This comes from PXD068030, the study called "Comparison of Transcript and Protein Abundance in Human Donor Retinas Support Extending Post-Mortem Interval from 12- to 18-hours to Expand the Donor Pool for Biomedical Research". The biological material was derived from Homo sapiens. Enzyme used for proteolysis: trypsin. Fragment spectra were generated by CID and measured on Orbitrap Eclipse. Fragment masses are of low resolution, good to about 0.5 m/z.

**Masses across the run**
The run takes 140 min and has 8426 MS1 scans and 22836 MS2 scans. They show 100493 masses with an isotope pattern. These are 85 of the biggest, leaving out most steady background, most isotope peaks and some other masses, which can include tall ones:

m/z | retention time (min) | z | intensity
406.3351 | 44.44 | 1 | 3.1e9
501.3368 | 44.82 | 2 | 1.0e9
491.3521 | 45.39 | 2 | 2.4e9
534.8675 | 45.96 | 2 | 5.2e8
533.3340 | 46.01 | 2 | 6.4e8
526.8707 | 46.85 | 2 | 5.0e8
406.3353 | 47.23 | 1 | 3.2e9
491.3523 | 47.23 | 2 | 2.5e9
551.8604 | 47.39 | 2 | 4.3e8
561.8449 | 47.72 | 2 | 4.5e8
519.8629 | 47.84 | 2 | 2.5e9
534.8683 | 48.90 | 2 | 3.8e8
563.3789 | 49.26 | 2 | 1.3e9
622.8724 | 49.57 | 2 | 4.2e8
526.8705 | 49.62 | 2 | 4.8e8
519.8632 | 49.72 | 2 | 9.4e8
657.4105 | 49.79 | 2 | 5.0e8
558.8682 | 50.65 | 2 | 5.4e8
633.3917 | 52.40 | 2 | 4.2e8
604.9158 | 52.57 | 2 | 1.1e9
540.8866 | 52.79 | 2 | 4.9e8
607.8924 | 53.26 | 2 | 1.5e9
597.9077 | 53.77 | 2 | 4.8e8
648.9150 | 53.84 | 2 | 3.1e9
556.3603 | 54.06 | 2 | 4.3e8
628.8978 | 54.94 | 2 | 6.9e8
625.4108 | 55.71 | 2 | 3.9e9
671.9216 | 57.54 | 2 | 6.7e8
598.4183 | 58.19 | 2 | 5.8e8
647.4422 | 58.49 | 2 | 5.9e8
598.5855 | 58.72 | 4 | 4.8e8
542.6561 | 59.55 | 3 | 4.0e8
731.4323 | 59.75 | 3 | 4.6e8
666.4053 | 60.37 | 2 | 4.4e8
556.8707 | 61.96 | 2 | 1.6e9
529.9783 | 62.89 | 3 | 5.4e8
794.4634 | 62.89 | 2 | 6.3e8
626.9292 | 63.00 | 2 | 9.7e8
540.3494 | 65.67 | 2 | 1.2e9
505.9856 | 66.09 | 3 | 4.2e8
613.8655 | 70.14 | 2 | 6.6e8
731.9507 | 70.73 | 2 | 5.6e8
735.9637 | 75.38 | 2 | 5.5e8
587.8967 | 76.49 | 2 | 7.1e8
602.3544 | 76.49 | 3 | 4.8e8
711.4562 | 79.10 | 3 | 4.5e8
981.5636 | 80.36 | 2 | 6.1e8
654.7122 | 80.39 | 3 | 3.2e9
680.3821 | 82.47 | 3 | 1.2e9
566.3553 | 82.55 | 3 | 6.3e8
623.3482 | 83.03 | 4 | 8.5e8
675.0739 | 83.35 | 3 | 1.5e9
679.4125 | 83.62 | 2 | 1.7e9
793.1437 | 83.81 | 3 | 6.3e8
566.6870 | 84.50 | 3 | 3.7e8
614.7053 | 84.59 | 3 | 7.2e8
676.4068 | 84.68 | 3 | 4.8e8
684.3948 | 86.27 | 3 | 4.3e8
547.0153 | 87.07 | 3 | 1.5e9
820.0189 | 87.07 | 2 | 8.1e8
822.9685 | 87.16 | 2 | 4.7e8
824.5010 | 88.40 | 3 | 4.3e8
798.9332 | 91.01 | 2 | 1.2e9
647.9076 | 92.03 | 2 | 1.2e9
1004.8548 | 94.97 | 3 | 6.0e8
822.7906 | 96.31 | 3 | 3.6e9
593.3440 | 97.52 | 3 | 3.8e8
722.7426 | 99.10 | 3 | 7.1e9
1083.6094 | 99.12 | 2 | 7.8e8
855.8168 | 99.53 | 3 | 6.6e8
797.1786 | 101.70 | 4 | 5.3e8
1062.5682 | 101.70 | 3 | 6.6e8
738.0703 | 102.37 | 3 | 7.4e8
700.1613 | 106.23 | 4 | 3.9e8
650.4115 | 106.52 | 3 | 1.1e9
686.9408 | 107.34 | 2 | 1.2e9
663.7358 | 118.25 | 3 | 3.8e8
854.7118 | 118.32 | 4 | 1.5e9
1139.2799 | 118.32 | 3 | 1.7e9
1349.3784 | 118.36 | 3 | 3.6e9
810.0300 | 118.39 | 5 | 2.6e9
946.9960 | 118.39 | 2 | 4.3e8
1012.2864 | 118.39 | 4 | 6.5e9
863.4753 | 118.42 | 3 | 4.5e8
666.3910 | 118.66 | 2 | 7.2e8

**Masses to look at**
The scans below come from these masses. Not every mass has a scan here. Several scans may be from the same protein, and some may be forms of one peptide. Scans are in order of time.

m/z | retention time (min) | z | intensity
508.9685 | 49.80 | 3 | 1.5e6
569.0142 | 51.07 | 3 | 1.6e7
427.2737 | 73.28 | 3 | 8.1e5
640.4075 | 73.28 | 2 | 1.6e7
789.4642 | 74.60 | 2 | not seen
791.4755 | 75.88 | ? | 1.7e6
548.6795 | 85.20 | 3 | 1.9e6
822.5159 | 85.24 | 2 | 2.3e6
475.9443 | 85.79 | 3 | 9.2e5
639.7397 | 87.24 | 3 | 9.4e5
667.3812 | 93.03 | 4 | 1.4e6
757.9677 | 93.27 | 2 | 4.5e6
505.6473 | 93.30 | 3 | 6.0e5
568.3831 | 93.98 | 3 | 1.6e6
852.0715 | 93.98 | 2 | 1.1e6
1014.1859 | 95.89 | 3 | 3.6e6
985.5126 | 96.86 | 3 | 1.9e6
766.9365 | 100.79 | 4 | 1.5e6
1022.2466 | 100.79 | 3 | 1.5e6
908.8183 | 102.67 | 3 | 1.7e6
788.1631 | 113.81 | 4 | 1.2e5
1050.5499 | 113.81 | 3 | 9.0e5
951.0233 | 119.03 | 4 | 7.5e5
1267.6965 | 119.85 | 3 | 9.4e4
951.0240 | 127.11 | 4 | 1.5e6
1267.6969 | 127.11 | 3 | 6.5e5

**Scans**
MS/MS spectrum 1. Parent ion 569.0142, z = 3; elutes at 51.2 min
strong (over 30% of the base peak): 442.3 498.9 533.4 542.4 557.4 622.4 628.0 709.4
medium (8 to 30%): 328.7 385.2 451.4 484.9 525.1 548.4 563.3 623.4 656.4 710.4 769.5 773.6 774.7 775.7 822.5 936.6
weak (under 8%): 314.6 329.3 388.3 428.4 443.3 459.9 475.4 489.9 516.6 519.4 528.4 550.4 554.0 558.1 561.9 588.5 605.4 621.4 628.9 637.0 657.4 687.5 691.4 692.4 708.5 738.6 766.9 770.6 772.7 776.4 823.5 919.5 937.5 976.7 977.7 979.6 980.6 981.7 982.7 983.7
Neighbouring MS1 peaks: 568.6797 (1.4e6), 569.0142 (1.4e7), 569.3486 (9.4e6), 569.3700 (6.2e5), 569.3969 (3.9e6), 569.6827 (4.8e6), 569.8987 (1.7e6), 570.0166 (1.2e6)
Peptide matches:
* (+304.21)-LTHLNLSGNK(+304.21): very high
Interpreted peaks:
451.4 y1
622.4 y3
709.4 y4
822.5 y5
936.6 y6
525.1 y7(2+)
519.4 b2
656.4 b3
328.7 b3(2+)
769.5 b4
385.2 b4(2+)
442.3 b5(2+)
498.9 b6(2+)
542.4 b7(2+)
628.0 b9(2+)
548.4 y2-NH3
605.4 y3-NH3
691.4 y4-H2O
692.4 y4-NH3
533.4 b7-H2O(2+)
563.3 parent-H2O(3+)
623.4 y3 M+1
657.4 b3 M+1
710.4 y4 M+1
770.6 b4 M+1
823.5 y5 M+1
937.5 y6 M+1

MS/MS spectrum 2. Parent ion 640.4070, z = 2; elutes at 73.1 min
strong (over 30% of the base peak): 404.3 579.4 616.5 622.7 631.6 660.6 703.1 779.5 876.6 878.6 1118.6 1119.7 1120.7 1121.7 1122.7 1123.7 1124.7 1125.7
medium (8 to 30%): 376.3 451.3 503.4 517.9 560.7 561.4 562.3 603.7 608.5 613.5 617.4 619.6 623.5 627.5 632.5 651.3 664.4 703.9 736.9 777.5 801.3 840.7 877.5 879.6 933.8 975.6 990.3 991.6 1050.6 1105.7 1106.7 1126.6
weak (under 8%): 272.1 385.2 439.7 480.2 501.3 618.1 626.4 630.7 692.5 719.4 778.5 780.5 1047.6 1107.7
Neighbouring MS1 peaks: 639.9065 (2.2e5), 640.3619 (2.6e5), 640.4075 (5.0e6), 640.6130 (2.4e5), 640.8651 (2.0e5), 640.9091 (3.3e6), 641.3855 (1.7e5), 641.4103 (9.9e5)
Peptide matches:
* (+304.21)-VVLYVLNR: very high
Interpreted peaks:
501.3 y4
664.4 y5
777.5 y6
876.6 y7
404.3 b1
503.4 b2
616.5 b3
779.5 b4
878.6 b5
991.6 b6
1105.7 b7
272.1 y2-NH3
385.2 y3-NH3
376.3 a1
631.6 parent-H2O(2+)
617.4 b3 M+1
778.5 y6 M+1
780.5 b4 M+1
877.5 y7 M+1
879.6 b5 M+1
1106.7 b7 M+1

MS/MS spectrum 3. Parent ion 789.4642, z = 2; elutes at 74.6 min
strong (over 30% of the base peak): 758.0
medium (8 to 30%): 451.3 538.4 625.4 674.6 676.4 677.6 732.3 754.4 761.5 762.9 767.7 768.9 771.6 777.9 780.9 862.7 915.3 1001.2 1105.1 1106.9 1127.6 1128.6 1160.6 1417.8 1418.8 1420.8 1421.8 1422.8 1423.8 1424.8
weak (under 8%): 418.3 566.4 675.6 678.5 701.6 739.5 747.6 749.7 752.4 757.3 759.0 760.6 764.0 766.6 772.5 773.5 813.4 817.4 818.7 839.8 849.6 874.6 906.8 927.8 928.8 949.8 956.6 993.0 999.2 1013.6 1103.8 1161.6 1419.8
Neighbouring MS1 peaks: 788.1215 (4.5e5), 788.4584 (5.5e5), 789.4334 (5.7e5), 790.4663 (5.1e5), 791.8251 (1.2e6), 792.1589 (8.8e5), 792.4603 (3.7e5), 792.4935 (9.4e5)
Peptide matches:
* (+304.21)-LGFGSFVDK(+304.21): moderate
* (+304.21)-IGFGSFVDK(+304.21): very low
These differ only by I and L, which have the same mass.
Interpreted peaks (first sequence):
451.3 y1
566.4 y2
956.6 y6
1103.8 y7
1160.6 y8
418.3 b1
766.6 b5
1127.6 b8
1161.6 y8 M+1

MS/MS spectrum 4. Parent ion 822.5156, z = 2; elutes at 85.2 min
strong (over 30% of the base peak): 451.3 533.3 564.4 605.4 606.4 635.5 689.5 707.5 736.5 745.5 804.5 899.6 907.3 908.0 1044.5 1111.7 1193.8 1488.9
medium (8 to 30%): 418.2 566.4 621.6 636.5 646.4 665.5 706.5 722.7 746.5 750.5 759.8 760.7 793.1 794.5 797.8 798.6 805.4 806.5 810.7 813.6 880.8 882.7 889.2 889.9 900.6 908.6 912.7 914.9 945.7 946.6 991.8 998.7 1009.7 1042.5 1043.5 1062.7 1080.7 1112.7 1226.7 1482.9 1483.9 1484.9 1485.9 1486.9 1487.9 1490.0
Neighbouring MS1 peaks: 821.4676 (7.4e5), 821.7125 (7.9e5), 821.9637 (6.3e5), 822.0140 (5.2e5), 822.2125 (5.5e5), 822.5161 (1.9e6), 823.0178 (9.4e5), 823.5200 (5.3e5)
Peptide matches:
* (+304.21)-LDLVYTALK(+304.21): very high
Interpreted peaks:
451.3 y1
564.4 y2
635.5 y3
736.5 y4
899.6 y5
998.7 y6
1111.7 y7
1226.7 y8
418.2 b1
533.3 b2
646.4 b3
745.5 b4
908.6 b5
1009.7 b6
1080.7 b7
1193.8 b8
1062.7 b7-H2O
813.6 parent-H2O(2+)
636.5 y3 M+1
746.5 b4 M+1
900.6 y5 M+1
1112.7 y7 M+1

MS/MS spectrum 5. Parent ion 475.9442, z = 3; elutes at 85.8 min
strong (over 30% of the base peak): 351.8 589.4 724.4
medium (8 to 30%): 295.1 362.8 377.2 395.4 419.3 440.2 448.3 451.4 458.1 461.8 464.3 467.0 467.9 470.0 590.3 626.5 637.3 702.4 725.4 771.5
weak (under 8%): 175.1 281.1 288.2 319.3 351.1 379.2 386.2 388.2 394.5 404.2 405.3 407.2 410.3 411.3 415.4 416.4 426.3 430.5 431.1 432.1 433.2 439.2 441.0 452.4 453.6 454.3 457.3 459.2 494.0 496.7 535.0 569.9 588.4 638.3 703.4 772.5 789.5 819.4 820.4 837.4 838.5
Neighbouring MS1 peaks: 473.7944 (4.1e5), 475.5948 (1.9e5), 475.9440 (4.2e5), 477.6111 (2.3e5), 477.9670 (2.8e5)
Peptide matches:
* (+304.21)-GNILSYWIR: very high
Interpreted peaks:
175.1 y1
288.2 y2
637.3 y4
319.3 y4(2+)
724.4 y5
362.8 y5(2+)
837.4 y6
419.3 y6(2+)
589.4 b3
702.4 b4
351.8 b4(2+)
789.5 b5
395.4 b5(2+)
626.5 b8(2+)
467.0 y7-H2O(2+)
771.5 b5-H2O
448.3 a2
470.0 parent-H2O(3+)
590.3 b3 M+1
638.3 y4 M+1
703.4 b4 M+1
725.4 y5 M+1
772.5 b5-H2O M+1
838.5 y6 M+1

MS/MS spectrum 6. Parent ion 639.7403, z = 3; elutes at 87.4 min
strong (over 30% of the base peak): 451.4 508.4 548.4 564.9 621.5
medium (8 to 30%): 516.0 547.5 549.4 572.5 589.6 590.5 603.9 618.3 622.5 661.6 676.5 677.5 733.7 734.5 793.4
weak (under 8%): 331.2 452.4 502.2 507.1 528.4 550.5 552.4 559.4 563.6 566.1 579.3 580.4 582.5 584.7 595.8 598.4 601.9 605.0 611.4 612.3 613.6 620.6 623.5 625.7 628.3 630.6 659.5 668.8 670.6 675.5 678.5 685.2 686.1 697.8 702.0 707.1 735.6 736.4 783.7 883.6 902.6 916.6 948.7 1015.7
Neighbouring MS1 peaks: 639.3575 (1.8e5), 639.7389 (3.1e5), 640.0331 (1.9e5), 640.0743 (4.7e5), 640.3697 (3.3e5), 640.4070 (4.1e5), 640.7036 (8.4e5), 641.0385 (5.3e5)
Peptide matches:
* (+304.21)-DNVGLVLLLQPK(+304.21): moderate
* (+304.21)-M(+15.99)LIK(+304.21)ENIK(+304.21): very low
The evidence is split between these peptides.
Interpreted peaks (first sequence):
451.4 y1
548.4 y2
676.5 y3
564.9 b8(2+)
621.5 b9(2+)
508.4 y6(2+) or b7(2+)
452.4 y1 M+1
549.4 y2 M+1

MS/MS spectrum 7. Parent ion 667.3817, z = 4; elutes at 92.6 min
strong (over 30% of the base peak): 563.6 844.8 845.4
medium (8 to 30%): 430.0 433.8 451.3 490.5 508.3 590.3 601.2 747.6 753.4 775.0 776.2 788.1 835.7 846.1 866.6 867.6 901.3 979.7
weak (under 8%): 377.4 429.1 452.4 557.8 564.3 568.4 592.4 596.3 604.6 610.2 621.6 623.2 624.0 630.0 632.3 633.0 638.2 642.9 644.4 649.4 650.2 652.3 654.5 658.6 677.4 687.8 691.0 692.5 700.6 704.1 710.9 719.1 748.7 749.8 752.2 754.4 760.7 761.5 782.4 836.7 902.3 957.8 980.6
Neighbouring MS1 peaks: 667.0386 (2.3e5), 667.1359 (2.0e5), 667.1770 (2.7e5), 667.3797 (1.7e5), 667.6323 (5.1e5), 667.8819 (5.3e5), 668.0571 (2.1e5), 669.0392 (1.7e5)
Peptide matches:
* (+304.21)-TLAYLLPAIVHIN(+0.98)HQPYLER: moderate
* (+304.21)-TLAYLLPAIVHINHQ(+0.98)PYLER: very low
The peaks do not settle the modification site.
Interpreted peaks (first sequence):
677.4 y5
844.8 y14(2+)
563.6 y14(3+)
901.3 y15(2+)
601.2 y15(3+)
590.3 b3
753.4 b4
866.6 b5
433.8 b5(2+)
979.7 b6
490.5 b6(2+)
754.4 b4 M+1
867.6 b5 M+1
980.6 b6 M+1

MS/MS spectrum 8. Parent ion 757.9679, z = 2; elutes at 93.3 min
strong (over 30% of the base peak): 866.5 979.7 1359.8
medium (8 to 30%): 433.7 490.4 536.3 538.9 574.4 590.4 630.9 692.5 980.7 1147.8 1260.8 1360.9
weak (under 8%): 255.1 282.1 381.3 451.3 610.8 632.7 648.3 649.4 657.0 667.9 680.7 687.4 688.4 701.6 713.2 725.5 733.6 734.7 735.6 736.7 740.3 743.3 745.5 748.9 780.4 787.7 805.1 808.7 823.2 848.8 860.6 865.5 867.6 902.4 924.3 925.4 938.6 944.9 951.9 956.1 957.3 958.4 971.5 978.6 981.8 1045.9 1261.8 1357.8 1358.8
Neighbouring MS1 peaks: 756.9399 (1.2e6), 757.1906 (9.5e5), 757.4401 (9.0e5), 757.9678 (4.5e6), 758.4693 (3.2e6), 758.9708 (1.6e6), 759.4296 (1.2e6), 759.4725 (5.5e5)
Peptide matches:
* (+304.21)-TLAYLLPAIVH: very high
Interpreted peaks:
255.1 y2
536.3 y5
590.4 b3
866.5 b5
979.7 b6
1147.8 b8
1260.8 b9
1359.8 b10
978.6 y9-H2O
725.5 a4
748.9 parent-H2O(2+)
867.6 b5 M+1
980.7 b6 M+1
1261.8 b9 M+1
1360.9 b10 M+1

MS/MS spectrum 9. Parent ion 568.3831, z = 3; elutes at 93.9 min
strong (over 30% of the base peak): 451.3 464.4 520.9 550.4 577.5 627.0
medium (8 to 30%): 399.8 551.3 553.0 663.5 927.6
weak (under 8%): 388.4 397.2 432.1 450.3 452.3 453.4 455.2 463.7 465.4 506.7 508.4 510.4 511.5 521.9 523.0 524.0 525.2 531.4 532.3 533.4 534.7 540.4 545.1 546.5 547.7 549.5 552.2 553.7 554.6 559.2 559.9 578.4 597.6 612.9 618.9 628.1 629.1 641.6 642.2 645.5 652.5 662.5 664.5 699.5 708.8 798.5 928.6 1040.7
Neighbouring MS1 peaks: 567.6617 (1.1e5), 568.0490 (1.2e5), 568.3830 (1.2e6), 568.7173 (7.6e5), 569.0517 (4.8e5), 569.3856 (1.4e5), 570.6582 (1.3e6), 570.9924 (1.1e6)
Peptide matches:
* (+304.21)-LIPAVELIVK(+304.21): very high
Interpreted peaks:
451.3 y1
550.4 y2
663.5 y3
531.4 b2
798.5 b5
399.8 b5(2+)
927.6 b6
464.4 b6(2+)
1040.7 b7
520.9 b7(2+)
577.5 b8(2+)
627.0 b9(2+)
452.3 y1 M+1
551.3 y2 M+1
664.5 y3 M+1
928.6 b6 M+1

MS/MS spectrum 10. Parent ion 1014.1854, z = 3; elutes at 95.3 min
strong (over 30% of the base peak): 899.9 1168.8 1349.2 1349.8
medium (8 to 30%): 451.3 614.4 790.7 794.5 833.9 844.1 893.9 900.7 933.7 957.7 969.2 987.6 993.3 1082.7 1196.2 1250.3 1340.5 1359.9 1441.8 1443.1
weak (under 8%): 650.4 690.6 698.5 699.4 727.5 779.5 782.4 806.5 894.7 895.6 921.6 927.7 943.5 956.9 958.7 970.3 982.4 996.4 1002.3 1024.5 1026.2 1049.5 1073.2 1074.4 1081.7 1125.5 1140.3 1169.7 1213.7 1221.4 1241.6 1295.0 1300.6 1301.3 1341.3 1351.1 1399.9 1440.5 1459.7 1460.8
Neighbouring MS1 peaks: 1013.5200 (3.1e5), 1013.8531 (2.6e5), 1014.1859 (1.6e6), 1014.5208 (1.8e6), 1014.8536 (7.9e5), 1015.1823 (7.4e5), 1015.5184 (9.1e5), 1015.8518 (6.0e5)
Peptide matches:
* (+304.21)-C(+57.02)GFLLWC(+57.02)M(+15.99)APSPSN(+0.98)GAELLYK(+304.21) as its M+1 isotope: high
Interpreted peaks:
451.3 y1
614.4 y2
727.5 y3
650.4 y9(2+)
790.7 y12(2+)
899.9 y14(2+)
1073.2 y16(2+)
782.4 b4
1081.7 b6
1241.6 b7
1459.7 b9
1441.8 b9-H2O

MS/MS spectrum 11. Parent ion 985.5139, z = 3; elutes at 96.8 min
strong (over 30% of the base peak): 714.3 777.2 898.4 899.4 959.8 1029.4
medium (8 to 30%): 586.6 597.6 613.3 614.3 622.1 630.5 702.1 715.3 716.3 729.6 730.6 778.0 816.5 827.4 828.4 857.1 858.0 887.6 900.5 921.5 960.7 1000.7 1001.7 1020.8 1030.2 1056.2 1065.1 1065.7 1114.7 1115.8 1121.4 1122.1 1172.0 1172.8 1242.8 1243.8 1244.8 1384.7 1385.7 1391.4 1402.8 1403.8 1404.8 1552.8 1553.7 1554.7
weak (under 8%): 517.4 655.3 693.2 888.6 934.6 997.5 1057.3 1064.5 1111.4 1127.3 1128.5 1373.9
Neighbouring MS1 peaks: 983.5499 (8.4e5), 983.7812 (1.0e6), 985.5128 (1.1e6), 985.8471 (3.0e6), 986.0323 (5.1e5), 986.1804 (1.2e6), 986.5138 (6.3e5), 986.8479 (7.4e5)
Peptide matches:
* (+304.21)-LVLVSAINGAC(+57.02)PAGGC(+57.02)LVALTC(+57.02)DYR: very high
Interpreted peaks:
613.3 y4
714.3 y5
827.4 y6
898.4 y7
997.5 y8
1384.7 y12
1552.8 y14
857.1 y15(2+)
517.4 b2
630.5 b3
729.6 b4
816.5 b5
887.6 b6
1000.7 b7
1114.7 b8
1242.8 b10
1402.8 b11
1029.4 b18(2+)
1065.1 b19(2+)
1121.4 b20(2+)
1172.0 b21(2+)
777.2 y14(2+) or b13-H2O(2+)
614.3 y4 M+1
715.3 y5 M+1
730.6 b4 M+1
828.4 y6 M+1
888.6 b6 M+1
899.4 y7 M+1
1001.7 b7 M+1
1115.8 b8 M+1

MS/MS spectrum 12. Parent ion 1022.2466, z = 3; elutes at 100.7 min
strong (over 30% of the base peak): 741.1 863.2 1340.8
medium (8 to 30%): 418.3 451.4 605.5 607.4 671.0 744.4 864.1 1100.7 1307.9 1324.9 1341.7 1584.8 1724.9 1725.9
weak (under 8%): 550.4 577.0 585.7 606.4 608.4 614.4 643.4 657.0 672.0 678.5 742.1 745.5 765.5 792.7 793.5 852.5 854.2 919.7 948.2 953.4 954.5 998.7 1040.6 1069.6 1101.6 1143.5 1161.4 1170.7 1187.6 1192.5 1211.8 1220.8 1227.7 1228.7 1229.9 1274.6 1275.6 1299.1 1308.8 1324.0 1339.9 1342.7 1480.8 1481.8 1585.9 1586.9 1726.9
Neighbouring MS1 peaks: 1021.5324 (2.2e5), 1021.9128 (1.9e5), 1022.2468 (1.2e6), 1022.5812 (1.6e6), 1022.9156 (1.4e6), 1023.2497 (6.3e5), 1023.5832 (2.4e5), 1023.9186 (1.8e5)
Peptide matches:
* (+304.21)-LPQTPLDTGIPFPPVFSTSSAGVK(+304.21): very high
Interpreted peaks:
451.4 y1
550.4 y2
607.4 y3
678.5 y4
765.5 y5
852.5 y6
953.4 y7
1040.6 y8
1187.6 y9
1480.8 y12
741.1 y12(2+)
1724.9 y14
863.2 y14(2+)
919.7 y15(2+)
948.2 y16(2+)
998.7 y17(2+)
1161.4 y20(2+)
1211.8 y21(2+)
418.3 b1
643.4 b3
744.4 b4
954.5 b6
1069.6 b7
1227.7 b9
1340.8 b10
671.0 b10(2+)
1584.8 b12
1307.9 b23(2+)
608.4 y3 M+1
745.5 b4 M+1
1228.7 b9 M+1
1341.7 b10 M+1
1481.8 y12 M+1
1585.9 b12 M+1
1725.9 y14 M+1

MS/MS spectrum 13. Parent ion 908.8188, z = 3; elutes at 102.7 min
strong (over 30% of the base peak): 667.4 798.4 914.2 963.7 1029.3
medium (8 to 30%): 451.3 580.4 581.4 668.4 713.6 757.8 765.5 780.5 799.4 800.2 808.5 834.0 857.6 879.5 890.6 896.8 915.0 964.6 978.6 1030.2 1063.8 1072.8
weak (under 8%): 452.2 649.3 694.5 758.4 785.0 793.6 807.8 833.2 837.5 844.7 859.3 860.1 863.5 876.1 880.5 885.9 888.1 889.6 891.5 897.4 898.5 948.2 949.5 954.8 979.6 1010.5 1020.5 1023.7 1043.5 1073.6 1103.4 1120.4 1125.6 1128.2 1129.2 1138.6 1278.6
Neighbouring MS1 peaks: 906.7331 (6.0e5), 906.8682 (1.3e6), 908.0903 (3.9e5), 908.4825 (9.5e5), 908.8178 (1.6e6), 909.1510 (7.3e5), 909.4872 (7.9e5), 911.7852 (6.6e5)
Peptide matches:
* (+304.21)-YILANVGDQFC(+57.02)QLVMSEK(+304.21) as its M+1 isotope: very high
Interpreted peaks:
451.3 y1
580.4 y2
667.4 y3
798.4 y4
897.4 y5
1010.5 y6
1138.6 y7
694.5 b3
765.5 b4
879.5 b5
978.6 b6
1278.6 b9
713.6 b10(2+)
857.6 b12(2+)
914.2 b13(2+)
963.7 b14(2+)
1029.3 b15(2+)
1072.8 b16(2+)
649.3 y3-H2O
780.5 y4-H2O
1063.8 b16-H2O(2+) or y16-NH3(2+)
452.2 y1 M+1
668.4 y3 M+1
799.4 y4 M+1
898.5 y5 M+1
979.6 b6 M+1

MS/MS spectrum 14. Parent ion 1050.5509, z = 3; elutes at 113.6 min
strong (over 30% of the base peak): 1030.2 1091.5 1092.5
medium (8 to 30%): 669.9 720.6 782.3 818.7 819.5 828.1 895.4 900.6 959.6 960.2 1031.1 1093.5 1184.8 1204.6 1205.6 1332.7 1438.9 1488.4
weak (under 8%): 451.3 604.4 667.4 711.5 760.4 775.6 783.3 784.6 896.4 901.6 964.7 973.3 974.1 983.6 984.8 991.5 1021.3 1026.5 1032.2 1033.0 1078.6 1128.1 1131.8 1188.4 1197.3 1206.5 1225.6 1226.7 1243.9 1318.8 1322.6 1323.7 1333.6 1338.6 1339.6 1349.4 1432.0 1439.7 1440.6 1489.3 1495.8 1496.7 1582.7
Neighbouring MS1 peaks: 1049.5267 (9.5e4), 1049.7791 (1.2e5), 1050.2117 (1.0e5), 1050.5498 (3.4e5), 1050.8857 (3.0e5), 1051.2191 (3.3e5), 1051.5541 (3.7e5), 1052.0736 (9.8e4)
Peptide matches:
* (+304.21)-PTGSIC(+57.02)ASFLTQSYQLPVLDTMFLR: very high
Interpreted peaks:
667.4 y5
782.3 y6
895.4 y7
1091.5 y9
1204.6 y10
1332.7 y11
1495.8 y12
1582.7 y13
760.4 b5
991.5 b7
1225.6 b9
1338.6 b10
669.9 b10(2+)
1439.7 b11
720.6 b11(2+)
784.6 b12(2+)
828.1 b13(2+)
1030.2 b16(2+)
1128.1 b18(2+)
1184.8 b19(2+)
1488.4 b24(2+)
818.7 b13-H2O(2+)
900.6 b14-H2O(2+)
783.3 y6 M+1
896.4 y7 M+1
1092.5 y9 M+1
1205.6 y10 M+1
1226.7 b9 M+1
1333.6 y11 M+1
1339.6 b10 M+1
1440.6 b11 M+1
1496.7 y12 M+1

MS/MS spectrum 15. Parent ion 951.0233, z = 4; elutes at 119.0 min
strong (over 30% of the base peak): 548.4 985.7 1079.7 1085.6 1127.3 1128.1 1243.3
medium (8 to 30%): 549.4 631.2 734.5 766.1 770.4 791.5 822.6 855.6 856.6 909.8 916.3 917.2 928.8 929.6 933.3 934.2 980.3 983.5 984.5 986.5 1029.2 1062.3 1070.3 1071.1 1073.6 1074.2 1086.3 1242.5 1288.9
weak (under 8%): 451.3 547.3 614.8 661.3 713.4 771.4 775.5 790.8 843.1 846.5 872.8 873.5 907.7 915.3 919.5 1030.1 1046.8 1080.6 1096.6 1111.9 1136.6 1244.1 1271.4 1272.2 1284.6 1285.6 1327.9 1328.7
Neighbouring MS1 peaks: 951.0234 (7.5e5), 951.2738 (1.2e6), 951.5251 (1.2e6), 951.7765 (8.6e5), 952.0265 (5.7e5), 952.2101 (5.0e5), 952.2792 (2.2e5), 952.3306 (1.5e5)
Peptide matches:
* (+304.21)-LEGLTDEFEELEFLSTINVGLTSIANLPK(+304.21): very high
Interpreted peaks:
451.3 y1
548.4 y2
661.3 y3
775.5 y4
846.5 y5
631.2 y9(2+)
766.1 y12(2+)
822.6 y13(2+)
547.3 b2
855.6 b12(2+)
985.7 b14(2+)
1029.2 b15(2+)
1079.7 b16(2+)
1271.4 b20(2+)
1327.9 b21(2+)
1127.3 b17-H2O(2+)
549.4 y2 M+1

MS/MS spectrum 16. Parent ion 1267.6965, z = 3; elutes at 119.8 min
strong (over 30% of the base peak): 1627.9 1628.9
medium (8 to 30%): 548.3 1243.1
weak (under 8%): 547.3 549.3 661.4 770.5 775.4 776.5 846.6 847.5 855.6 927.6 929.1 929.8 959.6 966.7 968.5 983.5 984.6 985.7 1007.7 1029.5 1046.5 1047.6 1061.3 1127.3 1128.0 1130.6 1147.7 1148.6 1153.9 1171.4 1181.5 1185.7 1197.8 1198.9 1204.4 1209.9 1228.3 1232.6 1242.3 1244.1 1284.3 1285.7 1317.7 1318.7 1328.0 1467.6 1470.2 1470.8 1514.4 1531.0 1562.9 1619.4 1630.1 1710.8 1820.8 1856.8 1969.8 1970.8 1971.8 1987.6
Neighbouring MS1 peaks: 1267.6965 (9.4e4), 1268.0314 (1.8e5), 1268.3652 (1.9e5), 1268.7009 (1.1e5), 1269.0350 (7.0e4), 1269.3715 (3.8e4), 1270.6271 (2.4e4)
The same neutral mass as scan 15, at another charge. Shared peaks include that scan's b2, y2, y3, y4 and y5.
Peptide matches:
* (+304.21)-LEGLTDEFEELEFLSTINVGLTSIANLPK(+304.21): very high
Interpreted peaks:
548.3 y2
661.4 y3
775.4 y4
846.6 y5
959.6 y6
1317.7 y10
1232.6 y20(2+)
1627.9 y27(2+)
547.3 b2
1467.6 b10
1856.8 b13
1969.8 b14
1243.1 b19(2+)
1130.6 y8-NH3
549.3 y2 M+1
776.5 y4 M+1
847.5 y5 M+1
1970.8 b14 M+1

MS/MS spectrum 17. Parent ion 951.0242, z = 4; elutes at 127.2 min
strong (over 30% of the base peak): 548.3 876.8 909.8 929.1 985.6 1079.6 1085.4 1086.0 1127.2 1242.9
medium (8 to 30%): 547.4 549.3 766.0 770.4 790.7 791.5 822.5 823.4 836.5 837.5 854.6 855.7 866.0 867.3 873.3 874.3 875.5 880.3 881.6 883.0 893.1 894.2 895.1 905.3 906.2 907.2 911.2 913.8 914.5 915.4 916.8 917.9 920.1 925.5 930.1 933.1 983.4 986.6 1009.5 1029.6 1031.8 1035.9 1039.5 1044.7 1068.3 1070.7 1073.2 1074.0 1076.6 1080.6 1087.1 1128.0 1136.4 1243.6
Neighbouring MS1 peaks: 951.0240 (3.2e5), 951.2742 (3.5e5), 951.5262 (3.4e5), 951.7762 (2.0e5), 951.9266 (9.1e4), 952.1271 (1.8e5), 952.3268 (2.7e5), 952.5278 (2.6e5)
The same neutral mass as scan 16, in a different charge state, but 7 min later. Shared peaks include that scan's b2, b19(2+) and y2.
Peptide matches:
* (+304.21)-LEGLTDEFEELEFLSTINVGLTSIANLPK(+304.21): high
Interpreted peaks:
548.3 y2
873.3 y14(2+)
916.8 y15(2+)
547.4 b2
929.1 b13(2+)
985.6 b14(2+)
1079.6 b16(2+)
1136.4 b17(2+)
1242.9 b19(2+)
1127.2 b17-H2O(2+)
549.3 y2 M+1

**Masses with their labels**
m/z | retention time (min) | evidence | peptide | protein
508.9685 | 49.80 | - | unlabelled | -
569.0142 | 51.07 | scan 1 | (+304.21)-LTHLNLSGNK(+304.21) | ANP32A (or a close relative)
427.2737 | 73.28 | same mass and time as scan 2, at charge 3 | (+304.21)-VVLYVLNR | FAM169A
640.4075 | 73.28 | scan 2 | (+304.21)-VVLYVLNR | FAM169A
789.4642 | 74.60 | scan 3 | (+304.21)-LGFGSFVDK(+304.21) (I or L uncertain) | ITGB5 (or a close relative)
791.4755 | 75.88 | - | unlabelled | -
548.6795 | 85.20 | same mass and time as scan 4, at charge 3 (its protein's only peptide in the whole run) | (+304.21)-LDLVYTALK(+304.21) | RIPOR1 (rests on one peptide)
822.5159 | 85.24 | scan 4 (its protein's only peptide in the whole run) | (+304.21)-LDLVYTALK(+304.21) | RIPOR1 (rests on one peptide)
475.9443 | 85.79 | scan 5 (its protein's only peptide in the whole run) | (+304.21)-GNILSYWIR | TMEM126A (rests on one peptide)
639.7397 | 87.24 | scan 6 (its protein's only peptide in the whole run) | (+304.21)-DNVGLVLLLQPK(+304.21) (uncertain) | ANGEL2, if the peptide is right (rests on one peptide)
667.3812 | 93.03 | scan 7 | (+304.21)-TLAYLLPAIVHIN(+0.98)HQPYLER (site uncertain) | DDX17
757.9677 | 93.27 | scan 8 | (+304.21)-TLAYLLPAIVH | DDX17
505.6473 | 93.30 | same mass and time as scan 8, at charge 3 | (+304.21)-TLAYLLPAIVH | DDX17
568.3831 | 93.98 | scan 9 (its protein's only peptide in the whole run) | (+304.21)-LIPAVELIVK(+304.21) | DDX18 (rests on one peptide)
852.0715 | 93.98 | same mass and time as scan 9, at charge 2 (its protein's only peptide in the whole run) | (+304.21)-LIPAVELIVK(+304.21) | DDX18 (rests on one peptide)
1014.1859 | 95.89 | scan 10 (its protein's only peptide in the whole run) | (+304.21)-C(+57.02)GFLLWC(+57.02)M(+15.99)APSPSN(+0.98)GAELLYK(+304.21) as its M+1 isotope | REEP5 (rests on one peptide)
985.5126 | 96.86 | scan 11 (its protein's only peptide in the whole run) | (+304.21)-LVLVSAINGAC(+57.02)PAGGC(+57.02)LVALTC(+57.02)DYR | ECI1 (rests on one peptide)
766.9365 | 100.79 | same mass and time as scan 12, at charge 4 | (+304.21)-LPQTPLDTGIPFPPVFSTSSAGVK(+304.21) | KDM3B
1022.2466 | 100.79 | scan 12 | (+304.21)-LPQTPLDTGIPFPPVFSTSSAGVK(+304.21) | KDM3B
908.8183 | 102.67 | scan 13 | (+304.21)-YILANVGDQFC(+57.02)QLVMSEK(+304.21) as its M+1 isotope | KDM3B
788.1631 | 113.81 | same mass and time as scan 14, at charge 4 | (+304.21)-PTGSIC(+57.02)ASFLTQSYQLPVLDTMFLR | FAM169A
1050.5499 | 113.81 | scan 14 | (+304.21)-PTGSIC(+57.02)ASFLTQSYQLPVLDTMFLR | FAM169A
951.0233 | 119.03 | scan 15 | (+304.21)-LEGLTDEFEELEFLSTINVGLTSIANLPK(+304.21) | ANP32A
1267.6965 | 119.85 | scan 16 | (+304.21)-LEGLTDEFEELEFLSTINVGLTSIANLPK(+304.21) | ANP32A
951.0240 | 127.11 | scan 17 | (+304.21)-LEGLTDEFEELEFLSTINVGLTSIANLPK(+304.21) | ANP32A
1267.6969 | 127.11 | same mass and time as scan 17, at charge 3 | (+304.21)-LEGLTDEFEELEFLSTINVGLTSIANLPK(+304.21) | ANP32A

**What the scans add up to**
- Scans 1, 15, 16 and 17: 2 peptides of Acidic leucine-rich nuclear phosphoprotein 32 family member A (ANP32A, P39687). These scans cover residues 34-62 and 90-99 of its 249 residues. 1 of the peptides could also come from a close relative.
- Scans 2 and 14: 2 peptides of Soluble lamin-associated protein of 75 kDa (FAM169A, Q9Y6X4). These scans cover residues 114-121 and 162-186 of its 670 residues.
- Scans 7 and 8: 2 peptides of Probable ATP-dependent RNA helicase DDX17 (DDX17, Q92841). These scans cover residues 222-241 of its 729 residues.
- Scans 12 and 13: 2 peptides of Lysine-specific demethylase 3B (KDM3B, Q7LBC6). These scans cover residues 989-1006 and 1304-1327 of its 1761 residues.